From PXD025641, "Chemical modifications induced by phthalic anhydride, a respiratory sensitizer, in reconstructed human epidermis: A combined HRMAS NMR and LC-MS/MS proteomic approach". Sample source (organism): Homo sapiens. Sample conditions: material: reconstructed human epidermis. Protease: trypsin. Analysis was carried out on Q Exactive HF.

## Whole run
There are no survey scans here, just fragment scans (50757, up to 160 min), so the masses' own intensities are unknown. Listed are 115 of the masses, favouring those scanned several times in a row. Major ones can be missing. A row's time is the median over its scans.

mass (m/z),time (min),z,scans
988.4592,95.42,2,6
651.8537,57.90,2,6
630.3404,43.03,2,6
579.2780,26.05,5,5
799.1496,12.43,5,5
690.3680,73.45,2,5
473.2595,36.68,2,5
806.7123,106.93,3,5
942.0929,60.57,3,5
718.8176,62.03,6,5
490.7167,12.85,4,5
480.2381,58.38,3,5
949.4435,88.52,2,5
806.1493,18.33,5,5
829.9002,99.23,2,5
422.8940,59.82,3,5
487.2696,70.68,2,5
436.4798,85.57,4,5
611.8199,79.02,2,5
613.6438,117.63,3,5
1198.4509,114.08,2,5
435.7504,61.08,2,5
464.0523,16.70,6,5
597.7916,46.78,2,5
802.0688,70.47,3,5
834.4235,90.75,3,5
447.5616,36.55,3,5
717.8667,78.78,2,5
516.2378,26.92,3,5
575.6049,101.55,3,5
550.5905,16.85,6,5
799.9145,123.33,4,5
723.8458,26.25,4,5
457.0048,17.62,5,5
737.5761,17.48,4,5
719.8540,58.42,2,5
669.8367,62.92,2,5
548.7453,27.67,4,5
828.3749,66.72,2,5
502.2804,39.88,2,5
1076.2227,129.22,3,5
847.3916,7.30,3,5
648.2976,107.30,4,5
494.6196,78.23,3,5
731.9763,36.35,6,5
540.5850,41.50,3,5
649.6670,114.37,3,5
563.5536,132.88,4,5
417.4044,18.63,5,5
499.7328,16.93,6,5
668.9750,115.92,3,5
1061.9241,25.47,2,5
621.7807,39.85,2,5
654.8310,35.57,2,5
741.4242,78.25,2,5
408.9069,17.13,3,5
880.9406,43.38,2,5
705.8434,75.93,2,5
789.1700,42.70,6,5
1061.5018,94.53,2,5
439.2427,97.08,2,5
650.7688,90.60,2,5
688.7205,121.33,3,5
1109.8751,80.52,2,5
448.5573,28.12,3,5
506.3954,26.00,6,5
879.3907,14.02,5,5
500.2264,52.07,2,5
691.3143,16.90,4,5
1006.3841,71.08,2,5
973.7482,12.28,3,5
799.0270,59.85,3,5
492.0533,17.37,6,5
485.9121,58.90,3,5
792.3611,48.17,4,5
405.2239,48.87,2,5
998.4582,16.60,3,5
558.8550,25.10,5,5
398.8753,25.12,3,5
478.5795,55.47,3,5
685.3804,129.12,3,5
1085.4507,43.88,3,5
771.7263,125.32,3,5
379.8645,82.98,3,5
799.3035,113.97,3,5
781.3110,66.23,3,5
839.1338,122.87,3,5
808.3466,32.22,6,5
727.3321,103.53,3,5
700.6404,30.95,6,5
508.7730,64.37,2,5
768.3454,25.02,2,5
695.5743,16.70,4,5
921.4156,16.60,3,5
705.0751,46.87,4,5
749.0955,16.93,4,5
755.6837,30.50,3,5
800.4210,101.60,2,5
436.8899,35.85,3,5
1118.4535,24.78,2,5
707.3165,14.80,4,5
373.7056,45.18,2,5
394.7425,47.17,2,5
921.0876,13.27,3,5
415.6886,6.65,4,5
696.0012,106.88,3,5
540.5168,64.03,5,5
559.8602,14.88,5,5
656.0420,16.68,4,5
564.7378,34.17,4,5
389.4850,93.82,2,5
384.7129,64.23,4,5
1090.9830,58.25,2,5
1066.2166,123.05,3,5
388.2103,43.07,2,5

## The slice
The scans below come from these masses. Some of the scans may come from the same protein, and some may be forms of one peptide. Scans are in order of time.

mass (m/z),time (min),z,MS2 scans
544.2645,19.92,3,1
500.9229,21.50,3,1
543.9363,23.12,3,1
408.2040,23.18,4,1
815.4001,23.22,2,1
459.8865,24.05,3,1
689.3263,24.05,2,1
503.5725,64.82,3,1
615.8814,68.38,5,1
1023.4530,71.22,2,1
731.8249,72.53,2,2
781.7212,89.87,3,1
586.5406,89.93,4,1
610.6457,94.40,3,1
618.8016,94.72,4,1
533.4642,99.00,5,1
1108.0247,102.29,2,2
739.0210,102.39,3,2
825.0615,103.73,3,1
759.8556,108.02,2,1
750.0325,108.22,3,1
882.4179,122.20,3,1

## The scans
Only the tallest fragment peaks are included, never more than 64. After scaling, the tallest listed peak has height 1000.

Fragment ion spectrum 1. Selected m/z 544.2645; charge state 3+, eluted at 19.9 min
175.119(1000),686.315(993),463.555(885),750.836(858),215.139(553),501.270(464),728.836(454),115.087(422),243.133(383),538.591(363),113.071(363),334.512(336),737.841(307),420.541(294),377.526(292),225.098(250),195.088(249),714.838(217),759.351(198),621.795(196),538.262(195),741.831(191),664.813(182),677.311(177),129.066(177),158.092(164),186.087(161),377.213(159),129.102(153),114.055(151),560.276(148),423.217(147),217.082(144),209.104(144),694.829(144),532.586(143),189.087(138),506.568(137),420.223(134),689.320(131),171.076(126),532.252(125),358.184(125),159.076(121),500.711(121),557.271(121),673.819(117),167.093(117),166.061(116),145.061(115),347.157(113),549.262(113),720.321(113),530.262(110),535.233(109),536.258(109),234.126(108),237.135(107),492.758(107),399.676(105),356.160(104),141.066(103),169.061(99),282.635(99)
Potential peptides:
1) LEEEERREQQER: high, 99%
Protein: Trichohyalin (TCHH, Q07283)
Fragment matches:
y1-NH3	158.092
y1	175.119
a2	215.139
b2	243.133
y9³⁺	420.541
y6²⁺	423.217
y10³⁺	463.555
y7²⁺	501.270
y11³⁺	506.568
b8²⁺	536.258
precursor-H2O³⁺	538.262
precursor-NH3³⁺	538.591
y8-NH3²⁺	557.271
y4	560.276
y9-NH3²⁺	621.795
y10-NH3²⁺	686.315
y5	689.320
y10²⁺	694.829
b11-NH3²⁺	720.321
b11²⁺	728.836
y11-NH3²⁺	750.836
y11²⁺	759.351

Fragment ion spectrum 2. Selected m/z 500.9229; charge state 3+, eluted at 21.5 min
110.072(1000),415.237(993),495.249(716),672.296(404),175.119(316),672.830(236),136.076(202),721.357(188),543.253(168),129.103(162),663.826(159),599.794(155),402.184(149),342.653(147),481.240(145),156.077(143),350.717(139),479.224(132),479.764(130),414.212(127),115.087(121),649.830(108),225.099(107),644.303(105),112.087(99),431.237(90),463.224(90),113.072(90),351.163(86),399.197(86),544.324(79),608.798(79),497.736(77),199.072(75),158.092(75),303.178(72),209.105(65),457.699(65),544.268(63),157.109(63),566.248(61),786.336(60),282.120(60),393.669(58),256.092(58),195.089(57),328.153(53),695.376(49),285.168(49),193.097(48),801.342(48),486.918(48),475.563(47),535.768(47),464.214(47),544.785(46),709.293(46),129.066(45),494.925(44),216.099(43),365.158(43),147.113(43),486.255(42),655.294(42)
Potential peptides:
1) RQEEEERLQQR: high, 99%
Protein: Trichohyalin (TCHH, Q07283)
Fragment matches:
imm. R-NH3	112.087
y1-H2O	157.109
y1-NH3	158.092
y1	175.119
b2	285.168
y2	303.178
y5²⁺	350.717
b3	414.212
y6²⁺	415.237
y3	431.237
b7²⁺	479.224
y7²⁺	479.764
precursor-H2O³⁺	494.925
precursor-NH3³⁺	495.249
b8²⁺	535.768
b4	543.253
y4	544.324
b9²⁺	599.794
y9²⁺	608.798
a5	644.303
b10²⁺	663.826
b5	672.296
y10²⁺	672.830
b6	801.342

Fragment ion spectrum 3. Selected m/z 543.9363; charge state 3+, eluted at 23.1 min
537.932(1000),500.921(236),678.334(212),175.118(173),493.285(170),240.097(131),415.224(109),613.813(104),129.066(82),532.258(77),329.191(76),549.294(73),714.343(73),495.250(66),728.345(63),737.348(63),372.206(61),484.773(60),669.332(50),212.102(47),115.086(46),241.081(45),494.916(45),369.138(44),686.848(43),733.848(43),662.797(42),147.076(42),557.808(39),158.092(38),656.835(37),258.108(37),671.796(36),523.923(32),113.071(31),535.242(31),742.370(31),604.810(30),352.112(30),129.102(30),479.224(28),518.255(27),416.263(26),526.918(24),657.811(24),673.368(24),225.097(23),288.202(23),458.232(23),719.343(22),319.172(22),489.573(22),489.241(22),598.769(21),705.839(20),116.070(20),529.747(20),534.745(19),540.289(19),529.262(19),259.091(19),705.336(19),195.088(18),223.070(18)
Potential peptides:
1) EQEEERREQQLR: high, 99%
Protein: Trichohyalin (TCHH, Q07283)
Fragment matches:
y1-NH3	158.092
y1	175.118
b2-H2O	240.097
b2-NH3	241.081
b2	258.108
EE internal	259.091
y2	288.202
b3-H2O	369.138
y9³⁺	415.224
y3	416.263
y10³⁺	458.232
b7²⁺	479.224
y7-NH3²⁺	484.773
y7²⁺	493.285
y11³⁺	500.921
b8-H2O²⁺	534.745
precursor-H2O³⁺	537.932
y8-NH3²⁺	549.294
y8²⁺	557.808
b9-H2O²⁺	598.769
y9-NH3²⁺	613.813
b10-H2O²⁺	662.797
b10²⁺	671.796
y5	673.368
y10-NH3²⁺	678.334
y10²⁺	686.848
b11-H2O²⁺	719.343
b11²⁺	728.345
y11-NH3²⁺	742.370

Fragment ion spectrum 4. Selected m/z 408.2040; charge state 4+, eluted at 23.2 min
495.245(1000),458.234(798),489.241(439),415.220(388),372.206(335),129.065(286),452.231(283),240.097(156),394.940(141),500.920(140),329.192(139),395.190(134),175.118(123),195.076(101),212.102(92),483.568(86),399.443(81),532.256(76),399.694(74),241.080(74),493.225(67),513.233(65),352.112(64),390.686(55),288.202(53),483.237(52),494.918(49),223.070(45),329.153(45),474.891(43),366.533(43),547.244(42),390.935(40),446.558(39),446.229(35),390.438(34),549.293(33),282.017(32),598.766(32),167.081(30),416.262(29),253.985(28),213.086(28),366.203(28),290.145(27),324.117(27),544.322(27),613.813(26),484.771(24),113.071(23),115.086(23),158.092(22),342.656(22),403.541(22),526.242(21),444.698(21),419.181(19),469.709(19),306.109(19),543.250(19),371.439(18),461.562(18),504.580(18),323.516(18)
Potential peptides:
1) EQQEER[Deamidated]REQQLR: very low, 20%
2) EQQEERREQ[Deamidated]QLR: very low, 15%
3) EQQEERR[Deamidated]EQQLR: very low, 15%
4) EQQ[Deamidated]EERREQQLR: very low, 15%
Protein: Trichohyalin (TCHH, Q07283), if the peptide is right
Fragment matches for the first candidate:
y1-NH3	158.092
y1	175.118
b2-H2O	240.097
b2-NH3	241.080
y2	288.202
y3	416.262
y10³⁺	458.234
y7-H2O²⁺	484.771
y11³⁺	500.920
y4	544.322
y8-H2O²⁺	549.293
b9-H2O²⁺	598.766
y9-H2O²⁺	613.813

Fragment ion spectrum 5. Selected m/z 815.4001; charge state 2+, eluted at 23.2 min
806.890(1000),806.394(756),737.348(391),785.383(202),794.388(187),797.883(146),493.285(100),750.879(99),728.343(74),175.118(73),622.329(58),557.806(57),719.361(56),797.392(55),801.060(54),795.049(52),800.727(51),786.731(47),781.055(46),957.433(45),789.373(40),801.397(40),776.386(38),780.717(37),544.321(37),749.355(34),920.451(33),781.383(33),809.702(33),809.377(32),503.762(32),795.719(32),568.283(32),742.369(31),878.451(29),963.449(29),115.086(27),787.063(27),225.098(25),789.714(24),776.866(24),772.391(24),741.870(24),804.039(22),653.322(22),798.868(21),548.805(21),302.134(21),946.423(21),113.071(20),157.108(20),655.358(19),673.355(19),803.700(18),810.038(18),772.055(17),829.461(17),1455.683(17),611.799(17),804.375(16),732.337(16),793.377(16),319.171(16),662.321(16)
The same neutral mass as scan 3, in a different charge state and at about the same time. Recurring here: that scan's b11²⁺, y1, y5, y7²⁺ and y8²⁺.
Potential peptides:
1) EQEEERREQQLR: high, 99%
Protein: Trichohyalin (TCHH, Q07283)
Fragment matches:
y1-H2O	157.108
y1	175.118
y7²⁺	493.285
y4	544.321
y8-H2O²⁺	548.805
y8²⁺	557.806
y9²⁺	622.329
y5-H2O	655.358
y5	673.355
b11²⁺	728.343
y11-H2O²⁺	741.870
y11-NH3²⁺	742.369
y11²⁺	750.879
precursor-H2O²⁺	806.394
precursor-NH3²⁺	806.890
y6	829.461
b7	957.433
b11	1455.683

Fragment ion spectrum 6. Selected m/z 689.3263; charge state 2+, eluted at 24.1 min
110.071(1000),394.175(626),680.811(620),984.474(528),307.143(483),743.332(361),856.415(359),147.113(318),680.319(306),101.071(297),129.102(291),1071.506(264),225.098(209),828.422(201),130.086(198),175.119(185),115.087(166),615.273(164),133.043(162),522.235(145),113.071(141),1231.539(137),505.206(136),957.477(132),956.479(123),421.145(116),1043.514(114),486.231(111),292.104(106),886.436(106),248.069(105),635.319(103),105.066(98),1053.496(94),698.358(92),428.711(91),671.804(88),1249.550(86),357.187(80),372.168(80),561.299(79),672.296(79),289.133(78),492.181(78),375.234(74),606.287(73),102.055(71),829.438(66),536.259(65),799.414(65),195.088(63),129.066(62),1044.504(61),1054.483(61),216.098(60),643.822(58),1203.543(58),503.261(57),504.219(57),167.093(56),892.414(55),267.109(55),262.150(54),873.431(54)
Potential peptides:
1) RAEEEQLQSC[Carbamidomethyl]K: high, 99%
Protein: Trichohyalin (TCHH, Q07283)
Fragment matches:
imm. Q	101.071
imm. E	102.055
y1-H2O	129.102
y1-NH3	130.086
imm. C(cam)	133.043
y1	147.113
QS internal	216.098
SC[Carbamidomethyl] internal	248.069
y2-H2O	289.133
y2	307.143
b3	357.187
b6²⁺	372.168
y3	394.175
b7²⁺	428.711
b4	486.231
y4-H2O	504.219
y4-NH3	505.206
y4	522.235
b9²⁺	536.259
b5	615.273
y5	635.319
precursor-H2O²⁺	680.319
precursor-NH3²⁺	680.811
b6	743.332
a7	828.422
b7	856.415
y7	892.414
a8	956.479
a8 iso1	957.477
b8	984.474
a9	1043.514
b9-H2O	1053.496
b9-NH3	1054.483
b9	1071.506
a10	1203.543
b10	1231.539

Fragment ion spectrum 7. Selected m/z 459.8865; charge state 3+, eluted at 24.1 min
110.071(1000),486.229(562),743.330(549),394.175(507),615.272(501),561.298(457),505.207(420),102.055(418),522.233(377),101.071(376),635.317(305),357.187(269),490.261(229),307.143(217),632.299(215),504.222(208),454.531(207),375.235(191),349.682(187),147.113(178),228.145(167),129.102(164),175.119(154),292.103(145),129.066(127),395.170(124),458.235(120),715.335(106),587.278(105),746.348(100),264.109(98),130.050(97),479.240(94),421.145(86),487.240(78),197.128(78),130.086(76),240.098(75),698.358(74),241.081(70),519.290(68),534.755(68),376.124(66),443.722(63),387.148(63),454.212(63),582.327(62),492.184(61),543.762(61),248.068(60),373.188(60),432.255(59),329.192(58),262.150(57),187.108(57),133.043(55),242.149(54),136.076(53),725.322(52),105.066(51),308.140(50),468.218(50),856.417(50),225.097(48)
Same neutral mass as scan 6, in a different charge state and at about the same time. The peaks in common include scan 6's b5, b6, b7, y1, y2, y3, y4 and y5.
Potential peptides:
1) RAEEEQLQSC[Carbamidomethyl]K: high, 99%
Protein: Trichohyalin (TCHH, Q07283)
Fragment matches:
imm. Q	101.071
imm. E	102.055
y1-H2O	129.102
y1-NH3	130.086
imm. C(cam)	133.043
y1	147.113
b2	228.145
QL internal	242.149
SC[Carbamidomethyl] internal	248.068
y2	307.143
b5²⁺	308.140
a3	329.192
b3	357.187
y6-H2O²⁺	373.188
EEQ internal	387.148
y3	394.175
precursor-NH3³⁺	454.212
a4	458.235
b4-H2O	468.218
b4	486.229
y4-H2O	504.222
y4-NH3	505.207
y4	522.233
a5	587.278
b5	615.272
y5	635.317
a6	715.335
b6-H2O	725.322
b6	743.330
y6-NH3	746.348
b7	856.417

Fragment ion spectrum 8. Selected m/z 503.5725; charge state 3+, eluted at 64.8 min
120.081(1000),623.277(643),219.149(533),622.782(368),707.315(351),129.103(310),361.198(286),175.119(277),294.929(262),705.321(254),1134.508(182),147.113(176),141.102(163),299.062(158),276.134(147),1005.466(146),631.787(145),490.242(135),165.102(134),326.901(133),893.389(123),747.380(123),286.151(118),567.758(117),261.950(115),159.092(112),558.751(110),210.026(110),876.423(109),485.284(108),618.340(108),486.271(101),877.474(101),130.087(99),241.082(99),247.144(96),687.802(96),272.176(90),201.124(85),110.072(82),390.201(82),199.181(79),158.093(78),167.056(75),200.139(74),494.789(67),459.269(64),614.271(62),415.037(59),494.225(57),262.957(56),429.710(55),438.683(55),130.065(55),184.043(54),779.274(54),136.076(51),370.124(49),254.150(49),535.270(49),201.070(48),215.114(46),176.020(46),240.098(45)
Potential peptides:
1) VFQEEEEKEWR: high, 99%
Protein: Trichohyalin (TCHH, Q07283)
Fragment matches:
imm. F	120.081
y1-NH3	158.093
imm. W	159.092
y1	175.119
a2	219.149
b2	247.144
FQ internal	276.134
y2	361.198
y6-H2O²⁺	429.710
y3	490.242
y8-H2O²⁺	558.751
y8²⁺	567.758
y4	618.340
y9-H2O²⁺	622.782
y9-NH3²⁺	623.277
y9²⁺	631.787
y10²⁺	705.321
y5	747.380
y6	876.423
y7	1005.466
y8	1134.508

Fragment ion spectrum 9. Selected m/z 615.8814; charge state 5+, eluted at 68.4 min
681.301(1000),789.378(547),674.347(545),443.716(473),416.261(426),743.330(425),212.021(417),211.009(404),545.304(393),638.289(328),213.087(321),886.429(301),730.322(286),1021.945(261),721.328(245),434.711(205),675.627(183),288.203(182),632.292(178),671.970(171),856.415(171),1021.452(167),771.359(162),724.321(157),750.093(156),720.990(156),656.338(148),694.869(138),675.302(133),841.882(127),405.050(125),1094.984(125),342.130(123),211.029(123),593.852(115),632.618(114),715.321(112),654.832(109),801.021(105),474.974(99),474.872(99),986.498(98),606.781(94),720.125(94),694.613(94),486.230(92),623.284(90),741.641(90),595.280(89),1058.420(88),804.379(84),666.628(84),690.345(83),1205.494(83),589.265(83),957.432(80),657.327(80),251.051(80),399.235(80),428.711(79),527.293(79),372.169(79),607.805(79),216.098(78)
Potential peptides:
1) RAEEEQLQSC[Carbamidomethyl]KGHETEEFPDEEQLR as its M+1 isotope: high, 99%
Protein: Trichohyalin (TCHH, Q07283)
Fragment matches:
PD internal	213.087
QS internal	216.098
y2	288.203
PDE internal	342.130
b6²⁺	372.169
y3-NH3	399.235
y3	416.261
b7²⁺	428.711
y7-H2O²⁺	434.711
y7²⁺	443.716
b4	486.230
y4-H2O	527.293
y4	545.304
b16³⁺	638.289
y5-H2O	656.338
y5-NH3	657.327
y5	674.347
b17³⁺	681.301
b18³⁺	730.322
b6	743.330
y6-H2O	771.359
y6	789.378
b20³⁺	801.021
b14²⁺	841.882
b7	856.415
y7	886.429
b17²⁺	1021.452
b18²⁺	1094.984

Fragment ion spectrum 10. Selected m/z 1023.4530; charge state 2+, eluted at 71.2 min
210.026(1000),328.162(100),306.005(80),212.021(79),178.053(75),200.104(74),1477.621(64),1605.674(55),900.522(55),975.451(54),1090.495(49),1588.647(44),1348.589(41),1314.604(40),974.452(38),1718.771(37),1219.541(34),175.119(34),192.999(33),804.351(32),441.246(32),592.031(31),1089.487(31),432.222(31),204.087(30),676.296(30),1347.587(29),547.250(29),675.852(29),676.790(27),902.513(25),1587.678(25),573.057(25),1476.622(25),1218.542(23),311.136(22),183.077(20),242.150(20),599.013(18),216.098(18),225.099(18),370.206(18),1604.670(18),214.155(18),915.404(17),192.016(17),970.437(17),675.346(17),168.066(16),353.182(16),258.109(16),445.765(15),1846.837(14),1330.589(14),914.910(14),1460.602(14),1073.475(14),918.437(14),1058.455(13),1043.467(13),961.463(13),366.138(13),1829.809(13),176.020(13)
Potential peptides:
1) AQQLQ[Deamidated]EEEDGLQEDQER: low, 55%
2) AQQLQEEEDGLQEDQER as its M+1 isotope: low, 40%
Protein: Trichohyalin (TCHH, Q07283)
Fragment matches for the first candidate:
y1	175.119
b2-NH3	183.077
b2	200.104
b3-NH3	311.136
b3	328.162
y3	432.222
b4	441.246
y4	547.250
y5	676.296
y6	804.351
y15-H2O²⁺	914.910
y15-NH3²⁺	915.404
y8	974.452
y9	1089.487
y10	1218.542
y10 iso1	1219.541
y11	1347.587
y11 iso1	1348.589
y12	1476.622
y13-NH3	1588.647
y13	1605.674

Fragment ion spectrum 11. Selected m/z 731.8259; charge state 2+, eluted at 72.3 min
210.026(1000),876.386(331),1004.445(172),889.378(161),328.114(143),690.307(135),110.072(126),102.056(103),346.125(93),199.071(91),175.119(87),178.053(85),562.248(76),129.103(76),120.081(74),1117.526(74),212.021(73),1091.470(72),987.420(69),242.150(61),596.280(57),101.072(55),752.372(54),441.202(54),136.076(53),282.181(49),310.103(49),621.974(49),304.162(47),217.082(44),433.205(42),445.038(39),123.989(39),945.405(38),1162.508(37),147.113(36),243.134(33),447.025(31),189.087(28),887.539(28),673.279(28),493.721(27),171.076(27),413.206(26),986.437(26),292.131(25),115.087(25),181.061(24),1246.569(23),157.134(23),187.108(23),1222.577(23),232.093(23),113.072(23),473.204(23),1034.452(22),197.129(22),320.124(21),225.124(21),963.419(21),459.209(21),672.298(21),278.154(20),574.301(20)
Potential peptides:
1) ESELQWQEEER: high, 99%
Protein: Trichohyalin (TCHH, Q07283)
Fragment matches:
imm. Q	101.072
a1	102.056
y1	175.119
a2	189.087
b2-H2O	199.071
b2	217.082
y2	304.162
b3-H2O	328.114
b3	346.125
y3	433.205
b4-H2O	441.202
b4	459.209
y7-H2O²⁺	493.721
y4	562.248
y5-H2O	672.298
y5-NH3	673.279
y5	690.307
y6	876.386
y7-H2O	986.437
y7-NH3	987.420
y7	1004.445
y8	1117.526
y9	1246.569

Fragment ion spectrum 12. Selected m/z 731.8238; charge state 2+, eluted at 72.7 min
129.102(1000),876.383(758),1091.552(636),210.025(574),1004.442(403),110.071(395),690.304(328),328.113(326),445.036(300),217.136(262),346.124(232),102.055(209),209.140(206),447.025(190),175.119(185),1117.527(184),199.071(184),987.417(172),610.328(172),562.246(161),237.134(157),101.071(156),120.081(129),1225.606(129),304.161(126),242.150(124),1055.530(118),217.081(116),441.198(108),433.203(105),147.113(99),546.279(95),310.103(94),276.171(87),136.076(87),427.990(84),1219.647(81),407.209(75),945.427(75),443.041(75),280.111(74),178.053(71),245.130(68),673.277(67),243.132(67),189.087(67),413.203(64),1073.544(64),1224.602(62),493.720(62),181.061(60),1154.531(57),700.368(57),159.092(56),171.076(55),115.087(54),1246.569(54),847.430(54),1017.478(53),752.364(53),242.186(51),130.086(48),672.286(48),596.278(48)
The same precursor as scan 11 and at about the same time. Shared peaks include that scan's y2, y3, y4, y5, y6, y7, y8 and y9.
Potential peptides:
1) ESELQWQEEER: high, 99%
Protein: Trichohyalin (TCHH, Q07283)
Fragment matches:
imm. Q	101.071
a1	102.055
imm. W	159.092
y1	175.119
a2	189.087
b2-H2O	199.071
b2	217.081
y2	304.161
b3-H2O	328.113
b3	346.124
y3	433.203
b4-H2O	441.198
y7-H2O²⁺	493.720
y4	562.246
y5-NH3	673.277
y5	690.304
y6	876.383
y7-NH3	987.417
y7	1004.442
y8	1117.527
y9	1246.569

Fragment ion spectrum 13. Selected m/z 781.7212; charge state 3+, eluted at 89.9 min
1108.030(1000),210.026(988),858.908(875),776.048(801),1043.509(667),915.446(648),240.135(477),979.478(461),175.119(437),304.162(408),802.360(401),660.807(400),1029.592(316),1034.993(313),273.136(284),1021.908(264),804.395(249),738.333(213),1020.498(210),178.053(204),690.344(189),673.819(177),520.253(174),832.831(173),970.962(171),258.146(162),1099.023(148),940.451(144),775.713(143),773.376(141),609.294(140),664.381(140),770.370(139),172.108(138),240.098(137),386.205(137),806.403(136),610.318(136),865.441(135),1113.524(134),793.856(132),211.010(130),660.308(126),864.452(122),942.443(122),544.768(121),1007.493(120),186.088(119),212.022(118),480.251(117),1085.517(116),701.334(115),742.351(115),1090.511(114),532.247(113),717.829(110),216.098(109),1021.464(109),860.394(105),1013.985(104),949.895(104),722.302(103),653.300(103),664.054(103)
Potential peptides:
1) KEQQLLQEEEEELQREER: high, 99%
Protein: Trichohyalin (TCHH, Q07283)
Fragment matches:
y1	175.119
b2-H2O	240.135
b2	258.146
y2	304.162
b3	386.205
y7²⁺	480.251
y8²⁺	544.768
y9²⁺	609.294
b5-NH3	610.318
y10²⁺	673.819
y11²⁺	738.333
precursor-H2O³⁺	775.713
precursor-NH3³⁺	776.048
y12-NH3²⁺	793.856
y12²⁺	802.360
y13²⁺	858.908
y14²⁺	915.446
y15-NH3²⁺	970.962
y15²⁺	979.478
b16²⁺	1020.498
y16-NH3²⁺	1034.993
y16²⁺	1043.509
y17-H2O²⁺	1099.023
y17²⁺	1108.030

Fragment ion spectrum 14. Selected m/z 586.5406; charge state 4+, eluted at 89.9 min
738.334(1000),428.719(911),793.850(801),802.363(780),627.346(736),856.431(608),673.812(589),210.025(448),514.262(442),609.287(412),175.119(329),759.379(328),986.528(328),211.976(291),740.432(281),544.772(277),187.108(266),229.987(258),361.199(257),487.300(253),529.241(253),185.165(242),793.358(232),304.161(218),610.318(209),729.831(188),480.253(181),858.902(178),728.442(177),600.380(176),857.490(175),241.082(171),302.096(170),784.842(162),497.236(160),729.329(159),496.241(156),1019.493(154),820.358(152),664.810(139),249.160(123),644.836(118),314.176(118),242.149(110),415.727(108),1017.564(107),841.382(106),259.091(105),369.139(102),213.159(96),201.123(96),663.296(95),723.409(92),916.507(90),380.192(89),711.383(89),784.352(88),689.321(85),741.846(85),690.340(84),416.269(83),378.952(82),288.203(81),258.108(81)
The same neutral mass as scan 13, in a different charge state and at about the same time. Recurring here: that scan's y2, y7²⁺, y8²⁺, y9²⁺, y10²⁺, y11²⁺, y12²⁺ and y13²⁺.
Potential peptides:
1) KEQQLLQEEEEELQREER: high, 99%
Protein: Trichohyalin (TCHH, Q07283)
Fragment matches:
y1	175.119
EE-H2O internal	241.082
QL internal	242.149
EQ internal	258.108
EE internal	259.091
y2	304.161
b5²⁺	314.176
y6²⁺	415.727
y7²⁺	480.253
b4-NH3	497.236
b4	514.262
y8²⁺	544.772
y9²⁺	609.287
b5-NH3	610.318
b5	627.346
y10-H2O²⁺	664.810
y10²⁺	673.812
b6-NH3	723.409
y11-H2O²⁺	729.329
y11-H2O²⁺ iso1	729.831
y11²⁺	738.334
b6	740.432
y12-H2O²⁺	793.358
y12-NH3²⁺	793.850
y12²⁺	802.363
y13²⁺	858.902

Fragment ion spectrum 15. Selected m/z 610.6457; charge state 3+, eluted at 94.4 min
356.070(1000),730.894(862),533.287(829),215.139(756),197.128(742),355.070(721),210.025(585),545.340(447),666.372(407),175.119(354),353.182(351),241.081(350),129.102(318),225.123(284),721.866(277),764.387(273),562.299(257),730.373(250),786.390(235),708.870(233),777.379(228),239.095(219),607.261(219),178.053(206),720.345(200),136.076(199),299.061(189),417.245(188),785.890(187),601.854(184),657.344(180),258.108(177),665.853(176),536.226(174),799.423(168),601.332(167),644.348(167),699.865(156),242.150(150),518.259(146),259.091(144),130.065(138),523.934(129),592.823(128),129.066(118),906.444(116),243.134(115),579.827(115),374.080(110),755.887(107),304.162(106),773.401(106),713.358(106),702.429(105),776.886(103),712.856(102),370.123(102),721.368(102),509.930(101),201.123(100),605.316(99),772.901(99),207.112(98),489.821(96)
Potential peptides:
1) ELQEEEEQLR[Deamidated]KLER: fairly high, 90%
Protein: Trichohyalin (TCHH, Q07283)
Fragment matches:
y1	175.119
a2	215.139
b2-H2O	225.123
b2	243.134
y2	304.162
b3-H2O	353.182
y3	417.245
y4	545.340
y9-NH3²⁺	592.823
y9²⁺	601.332
y10-NH3²⁺	657.344
y10²⁺	665.853
y5	702.429
y11-H2O²⁺	721.368
y11-NH3²⁺	721.866
y11²⁺	730.373
y12-NH3²⁺	785.890
y12-NH3²⁺ iso1	786.390

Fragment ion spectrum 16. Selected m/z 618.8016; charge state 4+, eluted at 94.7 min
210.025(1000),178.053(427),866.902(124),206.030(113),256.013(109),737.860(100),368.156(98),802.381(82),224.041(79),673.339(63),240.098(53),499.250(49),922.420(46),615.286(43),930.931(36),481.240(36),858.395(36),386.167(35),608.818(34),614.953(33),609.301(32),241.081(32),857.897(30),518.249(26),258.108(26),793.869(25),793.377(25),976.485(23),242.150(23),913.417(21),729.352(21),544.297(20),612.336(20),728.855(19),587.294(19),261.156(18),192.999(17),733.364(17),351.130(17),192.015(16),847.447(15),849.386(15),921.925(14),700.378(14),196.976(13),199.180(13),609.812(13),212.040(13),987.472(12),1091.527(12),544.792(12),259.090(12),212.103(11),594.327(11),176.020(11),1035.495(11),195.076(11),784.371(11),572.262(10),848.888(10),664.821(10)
Potential peptides:
1) EQQLLQEEEEELQREEREK: high, 99%
Protein: Trichohyalin (TCHH, Q07283)
Fragment matches:
b2-H2O	240.098
b2-NH3	241.081
b2	258.108
b3-H2O	368.156
b3	386.167
b4-H2O	481.240
b4	499.250
y8²⁺	544.297
b5-H2O	594.327
y9²⁺	608.818
b5	612.336
y10-NH3²⁺	664.821
y10²⁺	673.339
y11-H2O²⁺	728.855
y11-NH3²⁺	729.352
y11²⁺	737.860
y12-H2O²⁺	793.377
y12-NH3²⁺	793.869
y12²⁺	802.381
y13-H2O²⁺	857.897
y13-NH3²⁺	858.395
y13²⁺	866.902
y14-H2O²⁺	921.925
y14-NH3²⁺	922.420
y14²⁺	930.931
y15²⁺	987.472
y16-NH3²⁺	1035.495

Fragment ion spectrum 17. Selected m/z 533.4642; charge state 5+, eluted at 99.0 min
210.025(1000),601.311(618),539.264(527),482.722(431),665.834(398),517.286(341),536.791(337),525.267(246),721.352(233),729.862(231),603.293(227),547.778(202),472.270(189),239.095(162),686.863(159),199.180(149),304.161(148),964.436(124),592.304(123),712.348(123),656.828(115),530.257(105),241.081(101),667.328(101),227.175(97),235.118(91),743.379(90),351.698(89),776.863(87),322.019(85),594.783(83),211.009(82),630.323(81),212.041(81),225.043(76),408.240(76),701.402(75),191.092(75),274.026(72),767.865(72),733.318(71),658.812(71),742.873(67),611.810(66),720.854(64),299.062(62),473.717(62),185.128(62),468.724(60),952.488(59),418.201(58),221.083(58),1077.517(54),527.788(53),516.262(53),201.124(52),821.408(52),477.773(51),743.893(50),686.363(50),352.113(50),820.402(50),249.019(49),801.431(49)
Potential peptides:
1) QYREEEQLQQEEEQLLREER as its M+1 isotope: fairly high, 85%
Protein: Trichohyalin (TCHH, Q07283)
Fragment matches:
y2	304.161
y5²⁺	351.698
y6²⁺	408.240
y7²⁺	472.270
y8-H2O²⁺	527.788
y8²⁺	536.791
y9-H2O²⁺	592.304
y9²⁺	601.311
y10-H2O²⁺	656.828
y10²⁺	665.834
y11-H2O²⁺	720.854
y11-NH3²⁺	721.352
y11²⁺	729.862

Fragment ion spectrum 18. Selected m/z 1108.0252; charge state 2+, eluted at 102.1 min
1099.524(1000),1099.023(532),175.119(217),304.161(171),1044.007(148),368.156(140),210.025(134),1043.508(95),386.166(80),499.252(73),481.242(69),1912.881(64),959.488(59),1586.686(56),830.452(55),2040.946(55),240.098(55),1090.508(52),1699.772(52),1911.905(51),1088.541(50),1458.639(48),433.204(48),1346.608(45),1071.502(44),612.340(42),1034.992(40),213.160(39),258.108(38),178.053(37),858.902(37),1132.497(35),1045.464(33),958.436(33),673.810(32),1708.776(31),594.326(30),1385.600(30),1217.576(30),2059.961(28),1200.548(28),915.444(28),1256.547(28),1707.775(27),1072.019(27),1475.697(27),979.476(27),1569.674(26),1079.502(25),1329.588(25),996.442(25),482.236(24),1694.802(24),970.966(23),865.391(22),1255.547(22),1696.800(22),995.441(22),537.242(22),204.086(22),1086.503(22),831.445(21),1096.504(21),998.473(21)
Compared with scan 14, the neutral mass is about 128.10 Da lighter. Recurring here: that scan's y1, y2, y10²⁺ and y13²⁺. Moved by the same mass: that scan's b4 to 386.166 (b3 here), b5 to 499.252 (b4 here), b6 to 612.340 (b5 here).
Potential peptides:
1) EQQLLQEEEEELQREER: high, 99%
Protein: Trichohyalin (TCHH, Q07283)
Fragment matches:
y1	175.119
b2-H2O	240.098
b2	258.108
y2	304.161
b3-H2O	368.156
b3	386.166
y3	433.204
b4-H2O	481.242
b4	499.252
b5-H2O	594.326
b5	612.340
y10²⁺	673.810
y6	830.452
y13²⁺	858.902
y14²⁺	915.444
y7	959.488
y15-NH3²⁺	970.966
y15²⁺	979.476
b8	998.473
y16-NH3²⁺	1034.992
y16²⁺	1043.508
y16²⁺ iso1	1044.007
y8-NH3	1071.502
y8	1088.541
precursor-H2O²⁺	1099.023
precursor-NH3²⁺	1099.524
y9-NH3	1200.548
y9	1217.576
b10	1256.547
y10-NH3	1329.588
y10	1346.608
b11	1385.600
y11-NH3	1458.639
y12-NH3	1586.686
y13-NH3	1699.772
b15	1911.905
b16	2040.946

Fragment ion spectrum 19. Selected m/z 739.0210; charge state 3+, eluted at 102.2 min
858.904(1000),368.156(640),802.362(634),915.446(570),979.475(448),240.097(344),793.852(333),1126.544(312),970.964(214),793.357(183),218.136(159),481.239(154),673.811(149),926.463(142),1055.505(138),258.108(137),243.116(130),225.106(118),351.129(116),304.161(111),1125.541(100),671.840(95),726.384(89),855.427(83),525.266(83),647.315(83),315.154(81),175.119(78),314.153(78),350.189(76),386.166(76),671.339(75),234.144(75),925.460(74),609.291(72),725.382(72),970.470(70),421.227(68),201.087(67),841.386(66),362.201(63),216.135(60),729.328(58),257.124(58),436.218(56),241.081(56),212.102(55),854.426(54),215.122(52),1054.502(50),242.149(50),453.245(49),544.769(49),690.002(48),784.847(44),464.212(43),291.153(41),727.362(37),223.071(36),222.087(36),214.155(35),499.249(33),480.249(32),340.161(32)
Same neutral mass as scan 18, in a different charge state and at about the same time. Shared peaks include scan 18's b3, b4, y1, y2, y10²⁺, y13²⁺, y14²⁺ and y15²⁺.
Potential peptides:
1) EQQLLQEEEEELQREER: high, 99%
Protein: Trichohyalin (TCHH, Q07283)
Fragment matches:
y1	175.119
QL-CO internal	214.155
b2-H2O	240.097
b2-NH3	241.081
QL internal	242.149
QQ internal	257.124
b2	258.108
y2	304.161
b3-H2O	368.156
b3	386.166
y7²⁺	480.249
b4-H2O	481.239
b4	499.249
y8²⁺	544.769
y9²⁺	609.291
y10²⁺	673.811
y11-H2O²⁺	729.328
y12-H2O²⁺	793.357
y12-NH3²⁺	793.852
y12²⁺	802.362
y13²⁺	858.904
y14²⁺	915.446
y15-H2O²⁺	970.470
y15-NH3²⁺	970.964
y15²⁺	979.475

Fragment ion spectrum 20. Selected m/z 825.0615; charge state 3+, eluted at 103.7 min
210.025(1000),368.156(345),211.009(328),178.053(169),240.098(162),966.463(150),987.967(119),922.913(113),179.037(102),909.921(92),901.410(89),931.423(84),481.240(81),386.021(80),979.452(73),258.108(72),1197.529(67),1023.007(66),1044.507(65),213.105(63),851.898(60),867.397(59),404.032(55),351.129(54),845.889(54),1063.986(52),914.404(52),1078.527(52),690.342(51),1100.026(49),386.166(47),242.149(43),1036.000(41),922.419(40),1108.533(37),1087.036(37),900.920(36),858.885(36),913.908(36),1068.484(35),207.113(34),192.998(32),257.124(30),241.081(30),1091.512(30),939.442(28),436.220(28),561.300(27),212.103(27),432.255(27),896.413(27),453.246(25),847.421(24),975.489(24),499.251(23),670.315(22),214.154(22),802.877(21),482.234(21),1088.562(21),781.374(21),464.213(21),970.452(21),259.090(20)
Against scan 16, this peptide measures about 0.99 Da heavier. The peaks in common include that scan's b2, b3 and b4. Moved by the same mass, divided by the ion's charge: that scan's y12²⁺ to 802.877, y13²⁺ to 867.397, y14²⁺ to 931.423, y15²⁺ to 987.967.
Potential peptides:
1) EQQLLQEEEEELQR[Deamidated]EEREK: fairly high, 90%
Protein: Trichohyalin (TCHH, Q07283)
Fragment matches:
b2-H2O	240.098
b2-NH3	241.081
b2	258.108
b3-H2O	368.156
b3	386.166
y3	432.255
b4-H2O	481.240
b4	499.251
y4	561.300
y5	690.342
y12²⁺	802.877
y6	847.421
y13-NH3²⁺	858.885
y13²⁺	867.397
y14-H2O²⁺	922.419
y14-NH3²⁺	922.913
y14²⁺	931.423
y7	975.489
y15-NH3²⁺	979.452
y15²⁺	987.967
y16-NH3²⁺	1036.000
y16²⁺	1044.507
y8	1088.562
y17-NH3²⁺	1100.026
y17²⁺	1108.533

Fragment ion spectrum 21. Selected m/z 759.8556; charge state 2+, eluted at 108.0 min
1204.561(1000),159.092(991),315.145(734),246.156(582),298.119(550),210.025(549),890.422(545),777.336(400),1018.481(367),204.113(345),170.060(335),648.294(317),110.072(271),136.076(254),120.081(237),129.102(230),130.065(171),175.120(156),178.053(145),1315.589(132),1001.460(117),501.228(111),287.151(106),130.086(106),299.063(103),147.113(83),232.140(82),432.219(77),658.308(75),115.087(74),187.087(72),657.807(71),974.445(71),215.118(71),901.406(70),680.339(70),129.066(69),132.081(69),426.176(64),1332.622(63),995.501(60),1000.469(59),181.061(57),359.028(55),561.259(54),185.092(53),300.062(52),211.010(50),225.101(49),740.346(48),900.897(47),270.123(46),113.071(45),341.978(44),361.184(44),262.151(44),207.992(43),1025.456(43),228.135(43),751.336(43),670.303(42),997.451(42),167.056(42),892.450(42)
Potential peptides:
1) WQWQLESEADAR: high, 99%
Protein: Trichohyalin (TCHH, Q07283)
Fragment matches:
imm. W	159.092
y1	175.120
y2	246.156
a2	287.151
b2-NH3	298.119
b2	315.145
y3	361.184
y4	432.219
b3	501.228
y5	561.259
y6	648.294
y11-H2O²⁺	657.807
y11-H2O²⁺ iso1	658.308
precursor-NH3²⁺	751.336
y7	777.336
y8	890.422
y9-H2O	1000.469
y9-NH3	1001.460
y9	1018.481
y10	1204.561
y11-NH3	1315.589
y11	1332.622

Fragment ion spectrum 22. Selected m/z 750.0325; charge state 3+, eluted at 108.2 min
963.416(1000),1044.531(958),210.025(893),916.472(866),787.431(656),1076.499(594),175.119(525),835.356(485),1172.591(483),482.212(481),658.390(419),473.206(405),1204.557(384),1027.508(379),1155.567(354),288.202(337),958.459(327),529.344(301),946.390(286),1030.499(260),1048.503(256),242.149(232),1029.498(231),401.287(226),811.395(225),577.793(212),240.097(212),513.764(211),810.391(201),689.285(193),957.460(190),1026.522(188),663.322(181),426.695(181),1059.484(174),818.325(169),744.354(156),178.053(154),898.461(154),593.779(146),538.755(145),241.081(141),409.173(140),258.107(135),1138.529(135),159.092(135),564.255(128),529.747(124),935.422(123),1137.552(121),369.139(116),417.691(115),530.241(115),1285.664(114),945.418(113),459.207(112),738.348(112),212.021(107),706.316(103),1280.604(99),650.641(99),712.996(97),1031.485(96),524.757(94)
Potential peptides:
1) QYREEEQLQQEEEQLLR: high, 99%
Protein: Trichohyalin (TCHH, Q07283)
Fragment matches:
y1	175.119
EQ-H2O internal	240.097
QL internal	242.149
EQ internal	258.107
y2	288.202
y3	401.287
b6-H2O²⁺	409.173
b7-H2O²⁺	473.206
b7²⁺	482.212
y8-H2O²⁺	513.764
y4	529.344
b8-H2O²⁺	529.747
b8-NH3²⁺	530.241
b8²⁺	538.755
y9-H2O²⁺	577.793
b9-H2O²⁺	593.779
y5	658.390
b5-NH3	689.285
b5	706.316
precursor-NH3³⁺	744.354
y6	787.431
b6-NH3	818.325
b6	835.356
y7-H2O	898.461
y7	916.472
a7	935.422
b7-NH3	946.390
b7	963.416
y8-H2O	1026.522
y8-NH3	1027.508
y8	1044.531
a8	1048.503
b8	1076.499
y9-NH3	1155.567
y9	1172.591
b9	1204.557
y10	1285.664
Probably co-isolated: MSSYAFFVQTC[Carbamidomethyl]R (2+, m/z 748.84): y4 564.255, y5 663.322, y6 810.391, y7 957.460

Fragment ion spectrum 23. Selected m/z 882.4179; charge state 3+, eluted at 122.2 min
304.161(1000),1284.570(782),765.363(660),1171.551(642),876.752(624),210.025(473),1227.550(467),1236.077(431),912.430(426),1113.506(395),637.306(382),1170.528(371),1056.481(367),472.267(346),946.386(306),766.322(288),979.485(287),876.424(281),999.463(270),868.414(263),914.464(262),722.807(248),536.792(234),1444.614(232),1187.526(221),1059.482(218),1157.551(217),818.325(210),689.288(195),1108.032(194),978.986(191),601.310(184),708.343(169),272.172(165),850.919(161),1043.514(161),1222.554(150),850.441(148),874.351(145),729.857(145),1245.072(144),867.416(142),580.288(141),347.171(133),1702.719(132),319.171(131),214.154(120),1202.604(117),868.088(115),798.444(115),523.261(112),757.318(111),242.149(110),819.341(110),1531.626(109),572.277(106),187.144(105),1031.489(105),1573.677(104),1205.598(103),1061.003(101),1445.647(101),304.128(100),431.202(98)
Potential peptides:
1) [Gln->pyro-Glu]-QYREEEQLQQEEEQLLREER: high, 99%
Protein: Trichohyalin (TCHH, Q07283)
Fragment matches:
QL-CO internal	214.154
QL internal	242.149
y2	304.161
b3	431.202
y7²⁺	472.267
y8²⁺	536.792
y4-NH3	572.277
y9²⁺	601.310
b5	689.288
b11²⁺	722.807
y11²⁺	729.857
y6-NH3	798.444
b6	818.325
y13²⁺	850.441
precursor-H2O³⁺	876.424
precursor-NH3³⁺	876.752
y14²⁺	914.464
b7	946.386
y15²⁺	978.986
y15²⁺ iso1	979.485
y16²⁺	1043.514
b8	1059.482
y17²⁺	1108.032
b9-NH3	1170.528
b18²⁺	1171.551
b9	1187.526
b19-NH3²⁺	1227.550
b19²⁺	1236.077
b11	1444.614
b12	1573.677
b13	1702.719
Probably co-isolated: FSSC[Carbamidomethyl]GGGGGSFGAGGGFGSR (2+, m/z 883.37): y3 319.171, y5 523.261, y7 637.306, y8 708.343, y9 765.363, y10 912.430, y11 999.463, y12 1056.481, y13 1113.506, y16 1284.570, y18 1531.626

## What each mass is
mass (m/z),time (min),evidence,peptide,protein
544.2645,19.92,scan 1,LEEEERREQQER,TCHH
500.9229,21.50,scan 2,RQEEEERLQQR,TCHH
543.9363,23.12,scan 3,EQEEERREQQLR,TCHH
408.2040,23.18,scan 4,EQQEER[Deamidated]REQQLR (only a guess),"TCHH, if the peptide is right"
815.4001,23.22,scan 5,EQEEERREQQLR,TCHH
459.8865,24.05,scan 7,RAEEEQLQSC[Carbamidomethyl]K,TCHH
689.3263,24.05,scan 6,RAEEEQLQSC[Carbamidomethyl]K,TCHH
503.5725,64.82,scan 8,VFQEEEEKEWR,TCHH
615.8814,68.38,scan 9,RAEEEQLQSC[Carbamidomethyl]KGHETEEFPDEEQLR as its M+1 isotope,TCHH
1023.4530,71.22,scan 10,AQQLQ[Deamidated]EEEDGLQEDQER (uncertain),TCHH
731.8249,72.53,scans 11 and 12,ESELQWQEEER,TCHH
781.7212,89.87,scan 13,KEQQLLQEEEEELQREER,TCHH
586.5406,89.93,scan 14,KEQQLLQEEEEELQREER,TCHH
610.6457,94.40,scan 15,ELQEEEEQLR[Deamidated]KLER,TCHH
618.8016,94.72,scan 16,EQQLLQEEEEELQREEREK,TCHH
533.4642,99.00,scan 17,QYREEEQLQQEEEQLLREER as its M+1 isotope,TCHH
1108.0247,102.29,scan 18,EQQLLQEEEEELQREER,TCHH
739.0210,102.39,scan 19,EQQLLQEEEEELQREER,TCHH
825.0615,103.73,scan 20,EQQLLQEEEEELQR[Deamidated]EEREK,TCHH
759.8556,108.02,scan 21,WQWQLESEADAR,TCHH
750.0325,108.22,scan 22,QYREEEQLQQEEEQLLR,TCHH
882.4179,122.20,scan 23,[Gln->pyro-Glu]-QYREEEQLQQEEEQLLREER,TCHH

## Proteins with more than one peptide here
- Scans 1, 2, 3, 5, 6, 7, 8, 9, 10, 11, 12, 13, 14, 15, 16, 17, 18, 19, 20, 21, 22 and 23: 15 peptides of Trichohyalin (TCHH, Q07283). These scans cover residues 187-211, 237-247, 270-283, 354-365, 491-502, 521-531, 704-715, 743-753, 846-862, 901-920 and 929-948 of its 1943 residues. Scan 4 may belong here too.